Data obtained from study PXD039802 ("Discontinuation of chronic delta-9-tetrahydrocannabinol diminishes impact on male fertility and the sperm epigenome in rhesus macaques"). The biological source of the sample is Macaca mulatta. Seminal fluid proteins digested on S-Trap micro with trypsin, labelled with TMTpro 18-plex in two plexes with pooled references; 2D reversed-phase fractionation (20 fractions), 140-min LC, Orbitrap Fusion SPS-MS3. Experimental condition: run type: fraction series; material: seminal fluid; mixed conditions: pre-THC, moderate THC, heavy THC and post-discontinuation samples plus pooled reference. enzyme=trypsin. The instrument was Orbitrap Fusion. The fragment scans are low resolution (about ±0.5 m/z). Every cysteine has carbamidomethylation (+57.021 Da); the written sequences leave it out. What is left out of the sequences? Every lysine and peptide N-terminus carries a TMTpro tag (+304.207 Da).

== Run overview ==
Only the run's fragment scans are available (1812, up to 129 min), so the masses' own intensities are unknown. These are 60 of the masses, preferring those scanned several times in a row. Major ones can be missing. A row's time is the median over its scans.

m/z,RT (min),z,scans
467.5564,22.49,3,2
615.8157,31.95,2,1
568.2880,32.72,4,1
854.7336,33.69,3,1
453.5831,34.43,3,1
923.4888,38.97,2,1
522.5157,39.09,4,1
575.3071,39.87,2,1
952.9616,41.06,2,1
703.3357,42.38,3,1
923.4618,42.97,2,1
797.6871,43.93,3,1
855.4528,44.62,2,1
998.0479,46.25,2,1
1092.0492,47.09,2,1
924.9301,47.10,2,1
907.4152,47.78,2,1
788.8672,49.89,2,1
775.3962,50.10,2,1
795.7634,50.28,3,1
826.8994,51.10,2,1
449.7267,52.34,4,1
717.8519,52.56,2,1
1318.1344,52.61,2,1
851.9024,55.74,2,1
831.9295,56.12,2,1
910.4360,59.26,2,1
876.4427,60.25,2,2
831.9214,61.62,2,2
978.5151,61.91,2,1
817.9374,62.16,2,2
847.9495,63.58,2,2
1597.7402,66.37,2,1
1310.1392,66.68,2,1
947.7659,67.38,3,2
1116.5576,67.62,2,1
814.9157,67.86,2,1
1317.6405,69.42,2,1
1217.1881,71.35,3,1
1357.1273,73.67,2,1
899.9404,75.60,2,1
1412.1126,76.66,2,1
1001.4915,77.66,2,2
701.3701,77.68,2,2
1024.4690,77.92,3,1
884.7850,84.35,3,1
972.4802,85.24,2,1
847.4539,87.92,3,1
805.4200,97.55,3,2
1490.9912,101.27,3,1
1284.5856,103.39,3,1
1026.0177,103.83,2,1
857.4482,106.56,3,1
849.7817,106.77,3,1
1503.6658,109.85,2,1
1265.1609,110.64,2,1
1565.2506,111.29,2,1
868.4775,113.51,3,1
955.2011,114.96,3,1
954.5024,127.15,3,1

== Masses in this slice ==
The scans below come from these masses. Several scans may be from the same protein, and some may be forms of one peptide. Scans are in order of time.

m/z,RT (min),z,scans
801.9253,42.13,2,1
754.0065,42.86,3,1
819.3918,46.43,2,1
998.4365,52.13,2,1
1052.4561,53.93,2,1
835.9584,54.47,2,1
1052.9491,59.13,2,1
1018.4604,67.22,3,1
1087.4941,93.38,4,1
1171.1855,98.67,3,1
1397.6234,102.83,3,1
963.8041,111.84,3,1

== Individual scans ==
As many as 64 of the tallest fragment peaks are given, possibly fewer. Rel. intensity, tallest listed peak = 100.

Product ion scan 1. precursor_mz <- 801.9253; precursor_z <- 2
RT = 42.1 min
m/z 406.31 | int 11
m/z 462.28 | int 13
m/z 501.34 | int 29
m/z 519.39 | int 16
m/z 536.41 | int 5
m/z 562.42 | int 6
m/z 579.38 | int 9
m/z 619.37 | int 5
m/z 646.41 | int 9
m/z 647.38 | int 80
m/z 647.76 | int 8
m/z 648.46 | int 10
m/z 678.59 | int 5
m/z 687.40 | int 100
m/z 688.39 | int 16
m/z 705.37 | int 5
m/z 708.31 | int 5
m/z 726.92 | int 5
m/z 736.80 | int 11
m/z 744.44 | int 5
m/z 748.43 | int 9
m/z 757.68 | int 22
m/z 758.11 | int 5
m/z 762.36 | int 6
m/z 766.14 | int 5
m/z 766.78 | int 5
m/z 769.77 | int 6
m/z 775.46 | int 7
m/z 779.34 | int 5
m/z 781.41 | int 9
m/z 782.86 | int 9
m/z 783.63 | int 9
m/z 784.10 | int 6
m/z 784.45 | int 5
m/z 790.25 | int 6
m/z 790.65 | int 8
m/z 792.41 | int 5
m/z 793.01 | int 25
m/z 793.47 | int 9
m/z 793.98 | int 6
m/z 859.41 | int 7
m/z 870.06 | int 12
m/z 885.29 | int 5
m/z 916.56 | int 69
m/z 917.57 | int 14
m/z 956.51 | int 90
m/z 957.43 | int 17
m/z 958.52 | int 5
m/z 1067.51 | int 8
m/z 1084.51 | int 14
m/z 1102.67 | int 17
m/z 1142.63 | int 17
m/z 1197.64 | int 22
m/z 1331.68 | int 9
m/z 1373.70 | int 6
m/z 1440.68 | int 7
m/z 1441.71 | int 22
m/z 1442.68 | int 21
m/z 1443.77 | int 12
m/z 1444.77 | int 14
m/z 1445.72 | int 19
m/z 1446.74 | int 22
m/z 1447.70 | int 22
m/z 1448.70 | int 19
Possible sequences:
#1 TLQPGDGEASAPR (firm)
Source protein: Multiple epidermal growth factor-like domains protein 8 (MEGF8, A0A1D5Q5S1)
Annotation:
b1	406.31
y5 or b2-H2O	501.34
b2	519.39
a3	619.37
b3	647.38
y7	687.40
y7 iso1	688.39
b4	744.44
prec-H2O²⁺	793.01
y9	859.41
b6	916.56
b6 iso1	917.57
y10	956.51
y10 iso1	957.43
y11-NH3	1067.51
y11	1084.51
b8	1102.67
y12	1197.64
b11	1331.68

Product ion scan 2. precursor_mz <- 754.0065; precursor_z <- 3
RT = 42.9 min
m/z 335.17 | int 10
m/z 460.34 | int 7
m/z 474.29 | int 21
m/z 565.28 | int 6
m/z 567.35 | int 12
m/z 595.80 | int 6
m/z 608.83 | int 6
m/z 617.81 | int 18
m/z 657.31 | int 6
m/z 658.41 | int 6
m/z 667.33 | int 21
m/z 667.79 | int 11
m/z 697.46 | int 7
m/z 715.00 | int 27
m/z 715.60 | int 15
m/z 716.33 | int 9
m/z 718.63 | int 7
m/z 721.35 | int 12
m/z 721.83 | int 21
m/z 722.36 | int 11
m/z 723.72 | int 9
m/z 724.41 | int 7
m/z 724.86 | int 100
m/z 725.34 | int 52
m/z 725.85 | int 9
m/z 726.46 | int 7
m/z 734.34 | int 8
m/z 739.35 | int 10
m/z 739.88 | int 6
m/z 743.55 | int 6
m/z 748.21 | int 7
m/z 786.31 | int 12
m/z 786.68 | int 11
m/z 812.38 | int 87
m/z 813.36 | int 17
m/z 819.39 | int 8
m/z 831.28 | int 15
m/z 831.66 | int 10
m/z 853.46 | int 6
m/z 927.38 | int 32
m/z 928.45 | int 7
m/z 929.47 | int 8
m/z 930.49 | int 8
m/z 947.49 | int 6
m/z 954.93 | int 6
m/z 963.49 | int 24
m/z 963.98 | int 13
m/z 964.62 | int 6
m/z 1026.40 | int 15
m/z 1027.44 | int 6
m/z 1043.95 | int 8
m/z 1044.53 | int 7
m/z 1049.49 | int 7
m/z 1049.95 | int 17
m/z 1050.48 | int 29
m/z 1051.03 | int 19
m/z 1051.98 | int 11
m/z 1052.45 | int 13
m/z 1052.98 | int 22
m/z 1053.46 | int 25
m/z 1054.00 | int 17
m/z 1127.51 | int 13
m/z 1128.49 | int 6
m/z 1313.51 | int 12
Possible sequences:
#1 RNNEEWTVDSCTECR (firm)
Source protein: Thrombospondin-1 (THBS1, F6WIY2)
Annotation:
y2	335.17
b5²⁺	474.29
y4	565.28
b6²⁺	567.35
b7-H2O²⁺	608.83
b7²⁺	617.81
y10²⁺	657.31
b8-H2O²⁺	658.41
b8²⁺	667.33
y11²⁺	721.83
b9²⁺	724.86
y5	725.34
prec-H2O³⁺	748.21
y12²⁺	786.31
y6	812.38
y6 iso1	813.36
y7	927.38
y7 iso1	928.45
b5-H2O	929.47
b5-NH3	930.49
b5	947.49
b13²⁺	963.49
y8	1026.40
y8 iso1	1027.44
b14²⁺	1043.95
y9	1127.51
y9 iso1	1128.49
y10	1313.51

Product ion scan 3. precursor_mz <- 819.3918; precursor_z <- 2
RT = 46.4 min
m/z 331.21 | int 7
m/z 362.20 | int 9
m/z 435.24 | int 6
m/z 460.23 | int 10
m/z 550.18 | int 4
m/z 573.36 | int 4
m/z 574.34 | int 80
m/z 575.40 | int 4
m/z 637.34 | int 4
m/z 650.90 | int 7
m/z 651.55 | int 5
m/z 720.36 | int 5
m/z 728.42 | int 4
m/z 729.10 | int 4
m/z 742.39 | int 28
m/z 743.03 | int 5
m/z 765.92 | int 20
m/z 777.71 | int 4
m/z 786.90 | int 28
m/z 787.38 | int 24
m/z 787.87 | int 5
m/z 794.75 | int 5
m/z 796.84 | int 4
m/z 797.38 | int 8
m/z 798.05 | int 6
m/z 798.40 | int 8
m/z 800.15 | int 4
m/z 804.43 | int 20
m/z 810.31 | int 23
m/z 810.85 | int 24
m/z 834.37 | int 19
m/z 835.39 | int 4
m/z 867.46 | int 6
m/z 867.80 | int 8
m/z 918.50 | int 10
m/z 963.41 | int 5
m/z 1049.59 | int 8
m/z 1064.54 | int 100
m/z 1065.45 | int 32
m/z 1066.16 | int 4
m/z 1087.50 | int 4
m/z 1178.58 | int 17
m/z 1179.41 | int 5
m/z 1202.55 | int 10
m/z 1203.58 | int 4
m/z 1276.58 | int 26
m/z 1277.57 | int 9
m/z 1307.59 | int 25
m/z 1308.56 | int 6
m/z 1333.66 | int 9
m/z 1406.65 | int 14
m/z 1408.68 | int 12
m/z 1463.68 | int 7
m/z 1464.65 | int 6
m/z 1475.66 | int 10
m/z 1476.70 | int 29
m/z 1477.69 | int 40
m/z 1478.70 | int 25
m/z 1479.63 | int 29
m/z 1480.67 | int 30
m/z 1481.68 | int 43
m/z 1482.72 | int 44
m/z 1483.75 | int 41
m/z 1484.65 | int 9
Possible sequences:
#1 GPDTENMEEVGR (firm)
Source protein: Multiple epidermal growth factor-like domains protein 8 (MEGF8, A0A1D5Q5S1)
Annotation:
y3	331.21
b1	362.20
y4	460.23
b3	574.34
b3 iso1	575.40
y6	720.36
b5-NH3	787.38
b5	804.43
prec-H2O²⁺	810.31
y7	834.37
y7 iso1	835.39
b6	918.50
y8	963.41
b7	1049.59
y9	1064.54
y9 iso1	1065.45
b8	1178.58
b8 iso1	1179.41
y11	1276.58
y11 iso1	1277.57
b9	1307.59
b9 iso1	1308.56
b10	1406.65
b11	1463.68
b11 iso1	1464.65

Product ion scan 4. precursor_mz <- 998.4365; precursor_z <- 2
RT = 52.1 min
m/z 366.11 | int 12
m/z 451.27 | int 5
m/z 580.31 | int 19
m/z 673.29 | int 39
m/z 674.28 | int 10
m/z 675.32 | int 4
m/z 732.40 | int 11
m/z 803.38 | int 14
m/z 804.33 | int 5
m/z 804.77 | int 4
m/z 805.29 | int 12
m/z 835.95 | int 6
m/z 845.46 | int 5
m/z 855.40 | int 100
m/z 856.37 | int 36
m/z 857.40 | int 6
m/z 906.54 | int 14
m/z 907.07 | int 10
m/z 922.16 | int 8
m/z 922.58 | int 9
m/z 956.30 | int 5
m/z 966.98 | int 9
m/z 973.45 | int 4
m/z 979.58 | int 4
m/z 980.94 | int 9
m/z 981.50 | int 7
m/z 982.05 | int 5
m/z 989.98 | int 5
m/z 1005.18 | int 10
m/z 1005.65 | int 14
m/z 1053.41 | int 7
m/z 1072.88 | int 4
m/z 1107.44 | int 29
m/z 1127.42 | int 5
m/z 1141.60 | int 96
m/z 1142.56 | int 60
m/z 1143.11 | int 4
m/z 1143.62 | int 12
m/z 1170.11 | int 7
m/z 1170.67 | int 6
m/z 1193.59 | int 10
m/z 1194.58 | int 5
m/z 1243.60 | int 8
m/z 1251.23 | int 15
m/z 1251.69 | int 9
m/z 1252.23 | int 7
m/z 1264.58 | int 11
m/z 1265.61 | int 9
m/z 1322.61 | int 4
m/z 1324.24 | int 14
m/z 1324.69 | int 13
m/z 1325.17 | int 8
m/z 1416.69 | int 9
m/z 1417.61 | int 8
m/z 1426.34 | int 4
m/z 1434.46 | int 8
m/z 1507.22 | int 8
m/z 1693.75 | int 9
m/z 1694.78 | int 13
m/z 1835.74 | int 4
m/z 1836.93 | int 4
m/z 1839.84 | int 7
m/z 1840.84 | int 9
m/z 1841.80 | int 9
Possible sequences:
#1 CDCDPAGIAGPCDAGR (good)
Source protein: Laminin subunit gamma-2 (LAMC2, A0A5F8ARX2)
Annotation:
b2	580.31
y6	675.32
y7	732.40
y8	803.38
y8 iso1	804.33
b4	855.40
b4 iso1	856.37
y10	973.45
y12	1141.60
y12 iso1	1142.56
b8	1193.59
b8 iso1	1194.58
b9	1264.58
b9 iso1	1265.61
y14	1416.69
y14 iso1	1417.61
b13	1693.75

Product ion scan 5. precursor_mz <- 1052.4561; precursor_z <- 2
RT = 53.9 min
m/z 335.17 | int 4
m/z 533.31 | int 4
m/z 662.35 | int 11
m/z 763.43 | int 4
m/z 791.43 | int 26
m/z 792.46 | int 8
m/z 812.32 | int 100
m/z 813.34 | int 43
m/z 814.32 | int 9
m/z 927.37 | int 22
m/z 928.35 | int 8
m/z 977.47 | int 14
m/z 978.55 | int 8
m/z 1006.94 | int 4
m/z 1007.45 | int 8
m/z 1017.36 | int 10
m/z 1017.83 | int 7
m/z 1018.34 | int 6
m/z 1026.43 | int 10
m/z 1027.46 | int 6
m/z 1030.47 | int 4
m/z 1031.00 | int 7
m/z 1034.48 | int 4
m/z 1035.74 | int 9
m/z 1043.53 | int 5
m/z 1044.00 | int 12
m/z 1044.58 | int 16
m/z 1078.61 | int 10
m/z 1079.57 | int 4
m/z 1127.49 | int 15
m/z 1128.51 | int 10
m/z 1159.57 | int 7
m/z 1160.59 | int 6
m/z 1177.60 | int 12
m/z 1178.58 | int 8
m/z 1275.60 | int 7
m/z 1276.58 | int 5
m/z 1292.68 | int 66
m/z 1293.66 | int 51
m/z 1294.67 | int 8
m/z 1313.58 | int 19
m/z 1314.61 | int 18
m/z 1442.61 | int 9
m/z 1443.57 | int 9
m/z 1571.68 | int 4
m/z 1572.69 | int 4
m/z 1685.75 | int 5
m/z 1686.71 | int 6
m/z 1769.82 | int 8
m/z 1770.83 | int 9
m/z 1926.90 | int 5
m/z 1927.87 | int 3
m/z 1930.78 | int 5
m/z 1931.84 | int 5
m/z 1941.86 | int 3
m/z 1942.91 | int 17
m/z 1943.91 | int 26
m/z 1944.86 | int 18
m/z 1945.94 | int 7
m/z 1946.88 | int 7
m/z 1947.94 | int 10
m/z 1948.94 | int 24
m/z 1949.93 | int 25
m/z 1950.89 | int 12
Against scan 2, this peptide measures about 156.10 Da lighter. The peaks in common include that scan's y2, y6, y7, y8, y9 and y10. Moved by the same mass: scan 2's b5 to 791.43 (b4 here).
Possible sequences:
#1 NNEEWTVDSCTECR (firm)
Source protein: Thrombospondin-1 (THBS1, F6WIY2)
Annotation:
y2	335.17
b2	533.31
b3	662.35
a4	763.43
b4	791.43
b4 iso1	792.46
y6	812.32
y6 iso1	813.34
y7	927.37
y7 iso1	928.35
b5	977.47
b5 iso1	978.55
y8	1026.43
y8 iso1	1027.46
prec-H2O²⁺	1043.53
b6	1078.61
b6 iso1	1079.57
y9	1127.49
y9 iso1	1128.51
b7-H2O	1159.57
b7	1177.60
b7 iso1	1178.58
b8-NH3	1275.60
b8-NH3 iso1	1276.58
b8	1292.68
b8 iso1	1293.66
y10	1313.58
y10 iso1	1314.61
y11	1442.61
y11 iso1	1443.57
y12	1571.68
y12 iso1	1572.69
y13	1685.75
y13 iso1	1686.71
b12	1769.82
b12 iso1	1770.83

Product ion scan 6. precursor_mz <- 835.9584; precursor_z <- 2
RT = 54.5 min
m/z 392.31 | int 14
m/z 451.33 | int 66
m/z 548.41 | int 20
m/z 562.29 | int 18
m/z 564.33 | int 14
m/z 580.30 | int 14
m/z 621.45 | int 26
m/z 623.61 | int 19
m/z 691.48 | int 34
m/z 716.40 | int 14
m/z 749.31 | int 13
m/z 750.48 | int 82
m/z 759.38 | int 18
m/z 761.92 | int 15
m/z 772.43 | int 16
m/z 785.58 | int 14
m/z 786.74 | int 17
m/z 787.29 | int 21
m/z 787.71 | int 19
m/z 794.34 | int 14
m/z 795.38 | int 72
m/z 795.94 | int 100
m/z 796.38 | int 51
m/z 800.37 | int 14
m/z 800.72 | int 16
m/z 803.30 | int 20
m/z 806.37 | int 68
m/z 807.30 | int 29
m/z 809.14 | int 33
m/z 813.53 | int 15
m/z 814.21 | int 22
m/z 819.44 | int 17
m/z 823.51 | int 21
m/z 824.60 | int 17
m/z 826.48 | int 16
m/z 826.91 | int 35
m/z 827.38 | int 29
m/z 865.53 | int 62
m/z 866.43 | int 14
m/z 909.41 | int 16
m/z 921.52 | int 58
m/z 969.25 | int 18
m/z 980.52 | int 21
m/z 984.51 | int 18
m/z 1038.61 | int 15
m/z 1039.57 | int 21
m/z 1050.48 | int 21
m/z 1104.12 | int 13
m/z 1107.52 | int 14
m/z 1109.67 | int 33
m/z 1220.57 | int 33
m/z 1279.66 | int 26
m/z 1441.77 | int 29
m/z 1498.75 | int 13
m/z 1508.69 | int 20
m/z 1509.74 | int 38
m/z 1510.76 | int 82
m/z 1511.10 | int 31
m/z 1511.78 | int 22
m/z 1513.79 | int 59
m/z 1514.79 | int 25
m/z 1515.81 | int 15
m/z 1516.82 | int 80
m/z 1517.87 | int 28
Possible sequences:
#1 SAVEDDEGLK (firm)
Source protein: Uncharacterized protein (A0A5F8A2S3)
Annotation:
b1	392.31
y1	451.33
b3	562.29
y2	564.33
y3	621.45
b4	691.48
y4	750.48
b5	806.37
b5 iso1	807.30
prec-H2O²⁺	826.91
y5	865.53
y5 iso1	866.43
b6	921.52
y6	980.52
b7	1050.48
b8	1107.52
y7	1109.67
b9	1220.57
y9	1279.66

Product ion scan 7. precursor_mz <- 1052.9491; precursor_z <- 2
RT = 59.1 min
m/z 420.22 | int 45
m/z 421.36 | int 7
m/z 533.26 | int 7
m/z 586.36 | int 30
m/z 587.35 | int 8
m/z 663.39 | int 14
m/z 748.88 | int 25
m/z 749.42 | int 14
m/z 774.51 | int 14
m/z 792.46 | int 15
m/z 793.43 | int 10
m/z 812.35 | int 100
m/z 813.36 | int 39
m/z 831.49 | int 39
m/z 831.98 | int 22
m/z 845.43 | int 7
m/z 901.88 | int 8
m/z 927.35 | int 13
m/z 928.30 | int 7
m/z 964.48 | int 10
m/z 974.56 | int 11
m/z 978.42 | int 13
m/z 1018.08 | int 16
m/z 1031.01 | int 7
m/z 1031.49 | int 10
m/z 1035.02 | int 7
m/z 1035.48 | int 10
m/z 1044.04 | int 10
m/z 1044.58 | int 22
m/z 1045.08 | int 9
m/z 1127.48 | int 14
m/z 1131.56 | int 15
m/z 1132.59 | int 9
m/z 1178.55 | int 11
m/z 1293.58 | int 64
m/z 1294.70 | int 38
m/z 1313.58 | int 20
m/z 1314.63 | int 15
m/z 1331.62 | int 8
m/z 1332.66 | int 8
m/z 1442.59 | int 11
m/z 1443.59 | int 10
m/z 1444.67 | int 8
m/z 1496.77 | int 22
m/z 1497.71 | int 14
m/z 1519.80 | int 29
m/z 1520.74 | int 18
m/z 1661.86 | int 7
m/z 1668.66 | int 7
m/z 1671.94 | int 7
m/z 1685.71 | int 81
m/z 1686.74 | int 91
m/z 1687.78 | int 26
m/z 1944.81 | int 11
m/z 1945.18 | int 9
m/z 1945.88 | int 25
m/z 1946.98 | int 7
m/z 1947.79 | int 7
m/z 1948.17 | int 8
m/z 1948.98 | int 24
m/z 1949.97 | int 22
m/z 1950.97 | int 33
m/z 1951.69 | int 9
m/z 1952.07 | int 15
Relative to scan 5, the neutral mass is about 0.99 Da heavier. Recurring here: scan 5's y6, y7, y9, y10, y11 and y13.
Possible sequences:
#1 N(deam)NEEWTVDSCTECR (fair)
Source protein: Thrombospondin-1 (THBS1, F6WIY2), if the peptide is right
Annotation:
b1	420.22
b1 iso1	421.36
b3	663.39
b4-H2O	774.51
b4	792.46
b4 iso1	793.43
y6	812.35
y6 iso1	813.36
y7	927.35
y7 iso1	928.30
b5	978.42
prec-H2O²⁺	1044.04
y9	1127.48
b7	1178.55
b8	1293.58
b8 iso1	1294.70
y10	1313.58
y10 iso1	1314.63
y11	1442.59
y11 iso1	1443.59
y13-NH3	1668.66
y13	1685.71
y13 iso1	1686.74

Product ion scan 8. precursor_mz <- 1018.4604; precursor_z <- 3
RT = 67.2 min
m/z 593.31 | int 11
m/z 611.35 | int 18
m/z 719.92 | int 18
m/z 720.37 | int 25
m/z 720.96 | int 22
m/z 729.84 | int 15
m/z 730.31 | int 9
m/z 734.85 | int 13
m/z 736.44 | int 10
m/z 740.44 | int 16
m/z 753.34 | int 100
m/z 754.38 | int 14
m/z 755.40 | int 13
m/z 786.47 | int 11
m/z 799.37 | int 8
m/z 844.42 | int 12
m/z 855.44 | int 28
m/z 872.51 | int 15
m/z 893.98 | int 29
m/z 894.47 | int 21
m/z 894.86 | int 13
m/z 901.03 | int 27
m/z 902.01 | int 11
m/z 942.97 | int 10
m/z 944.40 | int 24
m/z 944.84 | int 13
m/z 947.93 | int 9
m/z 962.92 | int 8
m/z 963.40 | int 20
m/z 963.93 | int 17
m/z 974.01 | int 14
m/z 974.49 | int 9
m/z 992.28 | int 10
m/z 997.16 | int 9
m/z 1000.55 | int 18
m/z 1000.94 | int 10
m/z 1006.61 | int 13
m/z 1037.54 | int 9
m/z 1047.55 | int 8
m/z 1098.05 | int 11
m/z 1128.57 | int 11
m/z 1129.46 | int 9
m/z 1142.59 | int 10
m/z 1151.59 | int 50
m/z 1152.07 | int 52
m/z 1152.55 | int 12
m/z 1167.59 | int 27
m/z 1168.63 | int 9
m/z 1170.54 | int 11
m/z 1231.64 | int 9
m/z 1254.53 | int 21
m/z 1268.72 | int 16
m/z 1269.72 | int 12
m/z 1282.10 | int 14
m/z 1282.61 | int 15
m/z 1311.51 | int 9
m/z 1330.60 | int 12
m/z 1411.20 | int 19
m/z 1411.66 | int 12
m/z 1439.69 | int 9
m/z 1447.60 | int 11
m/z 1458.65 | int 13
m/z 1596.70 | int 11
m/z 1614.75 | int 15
Possible sequences:
#1 CGACPPGYSGNGIQCTDVDECK (firm)
Source protein: Thrombospondin-1 (THBS1, F6WIY2)
Annotation:
b3	593.31
y2	611.35
y9²⁺	729.84
y3	740.44
b4	753.34
b4 iso1	754.38
y10²⁺	786.47
y4	855.44
y14²⁺	944.40
b8	1167.59
b8 iso1	1168.63
y7	1170.54
b9	1254.53
b10	1311.51
y8	1330.60
y9	1458.65

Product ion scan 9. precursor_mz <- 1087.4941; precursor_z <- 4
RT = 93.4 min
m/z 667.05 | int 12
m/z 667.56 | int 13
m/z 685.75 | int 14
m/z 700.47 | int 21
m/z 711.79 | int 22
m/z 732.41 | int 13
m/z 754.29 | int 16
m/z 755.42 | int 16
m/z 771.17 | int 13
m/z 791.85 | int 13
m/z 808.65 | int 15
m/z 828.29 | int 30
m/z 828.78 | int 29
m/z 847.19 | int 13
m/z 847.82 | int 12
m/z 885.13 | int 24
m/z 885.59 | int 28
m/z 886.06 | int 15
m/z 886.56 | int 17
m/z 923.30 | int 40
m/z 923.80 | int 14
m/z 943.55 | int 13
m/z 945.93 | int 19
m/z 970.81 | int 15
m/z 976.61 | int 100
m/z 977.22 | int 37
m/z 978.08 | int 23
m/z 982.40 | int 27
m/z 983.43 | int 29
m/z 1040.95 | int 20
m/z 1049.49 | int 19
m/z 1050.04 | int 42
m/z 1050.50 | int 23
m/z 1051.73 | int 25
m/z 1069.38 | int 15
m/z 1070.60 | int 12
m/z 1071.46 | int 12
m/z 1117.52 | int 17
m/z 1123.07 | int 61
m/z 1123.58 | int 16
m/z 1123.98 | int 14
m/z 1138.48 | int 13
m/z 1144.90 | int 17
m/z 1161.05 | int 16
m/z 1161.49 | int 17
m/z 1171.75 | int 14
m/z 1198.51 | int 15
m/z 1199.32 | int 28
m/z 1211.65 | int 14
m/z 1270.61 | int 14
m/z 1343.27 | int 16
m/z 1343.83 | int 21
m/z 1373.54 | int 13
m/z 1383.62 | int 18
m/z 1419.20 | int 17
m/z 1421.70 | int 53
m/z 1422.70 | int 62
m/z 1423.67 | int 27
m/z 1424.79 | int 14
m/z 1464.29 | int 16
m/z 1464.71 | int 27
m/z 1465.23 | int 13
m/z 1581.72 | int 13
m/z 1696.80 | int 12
Possible sequences:
#1 GDACKDDFDHDNVPDIDDICPENVDISETDFR (firm)
Source protein: Thrombospondin-1 (THBS1, F6WIY2)
Annotation:
b7²⁺	685.75
y6	754.29
b10²⁺	885.59
y8	982.40
b13²⁺	1049.49
b22³⁺	1051.73
b5-NH3	1123.58
b19²⁺	1383.62
y12	1421.70
y13	1581.72

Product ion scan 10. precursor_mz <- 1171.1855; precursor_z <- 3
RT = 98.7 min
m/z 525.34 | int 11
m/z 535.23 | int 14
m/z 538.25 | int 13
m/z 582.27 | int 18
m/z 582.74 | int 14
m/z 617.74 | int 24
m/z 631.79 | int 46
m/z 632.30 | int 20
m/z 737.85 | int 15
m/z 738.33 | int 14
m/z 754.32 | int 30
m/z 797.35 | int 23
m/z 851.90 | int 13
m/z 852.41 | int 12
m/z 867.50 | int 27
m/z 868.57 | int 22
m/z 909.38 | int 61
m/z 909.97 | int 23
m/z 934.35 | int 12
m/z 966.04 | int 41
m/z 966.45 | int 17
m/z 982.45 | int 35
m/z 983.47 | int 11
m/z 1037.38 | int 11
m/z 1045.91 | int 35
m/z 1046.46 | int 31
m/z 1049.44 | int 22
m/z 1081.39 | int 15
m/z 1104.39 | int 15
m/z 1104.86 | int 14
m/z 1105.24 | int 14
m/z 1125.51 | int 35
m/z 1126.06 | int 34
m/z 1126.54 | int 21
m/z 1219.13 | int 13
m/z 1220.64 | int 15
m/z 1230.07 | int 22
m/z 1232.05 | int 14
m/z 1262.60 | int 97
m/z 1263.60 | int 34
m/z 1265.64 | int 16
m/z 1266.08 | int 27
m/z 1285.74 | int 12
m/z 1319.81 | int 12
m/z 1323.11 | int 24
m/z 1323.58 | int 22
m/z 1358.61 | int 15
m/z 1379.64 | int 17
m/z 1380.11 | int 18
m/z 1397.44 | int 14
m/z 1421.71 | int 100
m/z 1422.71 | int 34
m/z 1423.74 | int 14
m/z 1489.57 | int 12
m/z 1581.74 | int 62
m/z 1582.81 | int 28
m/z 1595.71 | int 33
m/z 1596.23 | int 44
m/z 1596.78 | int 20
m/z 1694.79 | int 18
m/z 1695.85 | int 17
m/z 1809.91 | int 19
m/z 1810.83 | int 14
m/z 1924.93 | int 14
Relative to scan 9, this peptide measures about 835.41 Da lighter. Recurring here: scan 9's y6, y8, y12 and y13. Shifted by that mass, divided by the ion's charge: that scan's b13²⁺ to 631.79 (b8²⁺ here), b19²⁺ to 966.04 (b14²⁺ here).
Possible sequences:
#1 DDFDHDNVPDIDDICPENVDISETDFR (firm)
Source protein: Thrombospondin-1 (THBS1, F6WIY2)
Annotation:
b6²⁺	525.34
b2	535.23
y4	538.25
b7²⁺	582.27
b8²⁺	631.79
b10²⁺	737.85
y6	754.32
b4	797.35
b12²⁺	851.90
y7	867.50
b13²⁺	909.38
b5	934.35
b14²⁺	966.04
y8	982.45
y8 iso1	983.47
b15²⁺	1045.91
b6	1049.44
y19²⁺	1125.51
y21²⁺	1232.05
b8	1262.60
b8 iso1	1263.60
b19²⁺	1265.64
b20²⁺	1323.11
b21²⁺	1380.11
y12	1421.71
y12 iso1	1422.71
y25²⁺	1489.57
y13	1581.74
y13 iso1	1582.81
b25²⁺	1595.71
y14	1694.79
y14 iso1	1695.85
y15	1809.91
y15 iso1	1810.83
y16	1924.93

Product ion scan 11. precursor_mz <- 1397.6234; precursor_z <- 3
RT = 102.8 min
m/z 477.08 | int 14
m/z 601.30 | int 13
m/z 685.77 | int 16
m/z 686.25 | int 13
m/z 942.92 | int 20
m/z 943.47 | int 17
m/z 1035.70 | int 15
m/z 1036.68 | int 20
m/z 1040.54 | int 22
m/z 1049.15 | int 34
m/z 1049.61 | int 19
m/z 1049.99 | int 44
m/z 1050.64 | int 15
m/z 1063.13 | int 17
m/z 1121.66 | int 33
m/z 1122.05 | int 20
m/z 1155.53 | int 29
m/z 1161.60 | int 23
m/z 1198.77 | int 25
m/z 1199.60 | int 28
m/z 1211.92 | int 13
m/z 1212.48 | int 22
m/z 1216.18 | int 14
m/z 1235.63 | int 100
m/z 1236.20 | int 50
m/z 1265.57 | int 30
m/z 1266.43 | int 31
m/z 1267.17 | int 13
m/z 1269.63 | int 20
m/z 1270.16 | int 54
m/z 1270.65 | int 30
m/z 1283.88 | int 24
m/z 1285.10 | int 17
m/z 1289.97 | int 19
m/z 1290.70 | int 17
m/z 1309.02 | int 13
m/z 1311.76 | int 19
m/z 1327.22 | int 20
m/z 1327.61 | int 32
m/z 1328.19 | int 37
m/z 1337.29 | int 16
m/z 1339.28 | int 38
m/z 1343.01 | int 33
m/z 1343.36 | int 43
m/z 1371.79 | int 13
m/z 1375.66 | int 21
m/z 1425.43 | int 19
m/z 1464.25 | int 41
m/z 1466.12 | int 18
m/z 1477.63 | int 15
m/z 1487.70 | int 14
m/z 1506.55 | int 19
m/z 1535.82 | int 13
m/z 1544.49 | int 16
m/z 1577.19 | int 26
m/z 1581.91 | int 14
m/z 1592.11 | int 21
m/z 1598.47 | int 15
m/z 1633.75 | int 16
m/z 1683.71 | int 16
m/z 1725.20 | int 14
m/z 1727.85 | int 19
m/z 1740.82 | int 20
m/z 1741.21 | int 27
Against scan 9, this peptide measures about 156.10 Da lighter. Shared peaks include scan 9's b7²⁺ and b13²⁺. Moved by the same mass: scan 9's y12 to 1265.57 (y11 here), y13 to 1425.43 (y12 here).
Possible sequences:
#1 GDACKDDFDHDNVPDIDDICPENVDISETDF (firm)
Source protein: Thrombospondin-1 (THBS1, F6WIY2)
Annotation:
b2	477.08
b7²⁺	685.77
b11²⁺	942.92
b13²⁺	1049.99
b15²⁺	1155.53
b26³⁺	1198.77
b16²⁺	1212.48
y11	1265.57
b17²⁺	1269.63
b28³⁺	1270.65
b18²⁺	1327.22
b30³⁺	1343.01
y12	1425.43
b22²⁺	1577.19
b23²⁺	1633.75
b24²⁺	1683.71
b25²⁺	1741.21

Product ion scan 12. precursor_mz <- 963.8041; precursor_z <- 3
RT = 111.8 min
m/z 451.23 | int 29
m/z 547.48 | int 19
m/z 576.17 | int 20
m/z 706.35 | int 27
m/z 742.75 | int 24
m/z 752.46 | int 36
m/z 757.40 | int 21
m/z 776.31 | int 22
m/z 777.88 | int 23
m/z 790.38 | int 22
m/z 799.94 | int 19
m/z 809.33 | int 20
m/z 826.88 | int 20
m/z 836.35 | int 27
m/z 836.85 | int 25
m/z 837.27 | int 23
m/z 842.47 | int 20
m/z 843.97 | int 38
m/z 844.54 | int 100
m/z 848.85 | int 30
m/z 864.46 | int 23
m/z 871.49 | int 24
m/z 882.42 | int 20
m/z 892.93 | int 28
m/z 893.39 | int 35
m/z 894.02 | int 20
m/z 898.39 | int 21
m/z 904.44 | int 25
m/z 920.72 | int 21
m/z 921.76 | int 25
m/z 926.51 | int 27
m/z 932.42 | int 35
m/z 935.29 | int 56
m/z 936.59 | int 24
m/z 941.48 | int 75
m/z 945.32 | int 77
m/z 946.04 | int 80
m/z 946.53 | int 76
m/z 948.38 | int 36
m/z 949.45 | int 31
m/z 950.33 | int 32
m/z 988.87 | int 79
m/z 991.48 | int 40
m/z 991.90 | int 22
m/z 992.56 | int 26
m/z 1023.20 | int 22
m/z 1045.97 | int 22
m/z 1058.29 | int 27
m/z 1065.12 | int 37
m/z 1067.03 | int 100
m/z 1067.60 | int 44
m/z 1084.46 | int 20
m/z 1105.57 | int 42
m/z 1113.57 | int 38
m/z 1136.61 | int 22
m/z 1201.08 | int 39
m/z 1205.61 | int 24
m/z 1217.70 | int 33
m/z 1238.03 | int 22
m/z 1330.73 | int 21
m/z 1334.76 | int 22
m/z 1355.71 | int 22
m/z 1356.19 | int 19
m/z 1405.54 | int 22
Possible sequences: unidentified

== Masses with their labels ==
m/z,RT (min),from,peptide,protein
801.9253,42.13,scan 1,TLQPGDGEASAPR,MEGF8
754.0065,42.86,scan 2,RNNEEWTVDSCTECR,THBS1
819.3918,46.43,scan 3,GPDTENMEEVGR,MEGF8
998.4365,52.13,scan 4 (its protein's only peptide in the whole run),CDCDPAGIAGPCDAGR,LAMC2 (rests on one peptide)
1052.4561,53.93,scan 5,NNEEWTVDSCTECR,THBS1
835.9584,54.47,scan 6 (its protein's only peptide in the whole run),SAVEDDEGLK,Uncharacterized protein (A0A5F8A2S3) (rests on one peptide)
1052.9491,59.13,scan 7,N(deam)NEEWTVDSCTECR (uncertain),"THBS1, if the peptide is right"
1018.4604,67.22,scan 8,CGACPPGYSGNGIQCTDVDECK,THBS1
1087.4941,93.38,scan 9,GDACKDDFDHDNVPDIDDICPENVDISETDFR,THBS1
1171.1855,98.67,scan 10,DDFDHDNVPDIDDICPENVDISETDFR,THBS1
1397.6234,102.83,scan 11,GDACKDDFDHDNVPDIDDICPENVDISETDF,THBS1
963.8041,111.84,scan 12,unassigned,-

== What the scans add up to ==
- Scans 1 and 3: 2 peptides of Multiple epidermal growth factor-like domains protein 8 (MEGF8, A0A1D5Q5S1). These scans cover residues 760-771 and 1885-1897 of its 2789 residues.
- Scans 2, 5, 8, 9, 10 and 11: 6 peptides of Thrombospondin-1 (THBS1, F6WIY2). These scans cover residues 326-340, 572-593 and 927-958 of its 1170 residues. Scan 7 may belong here too.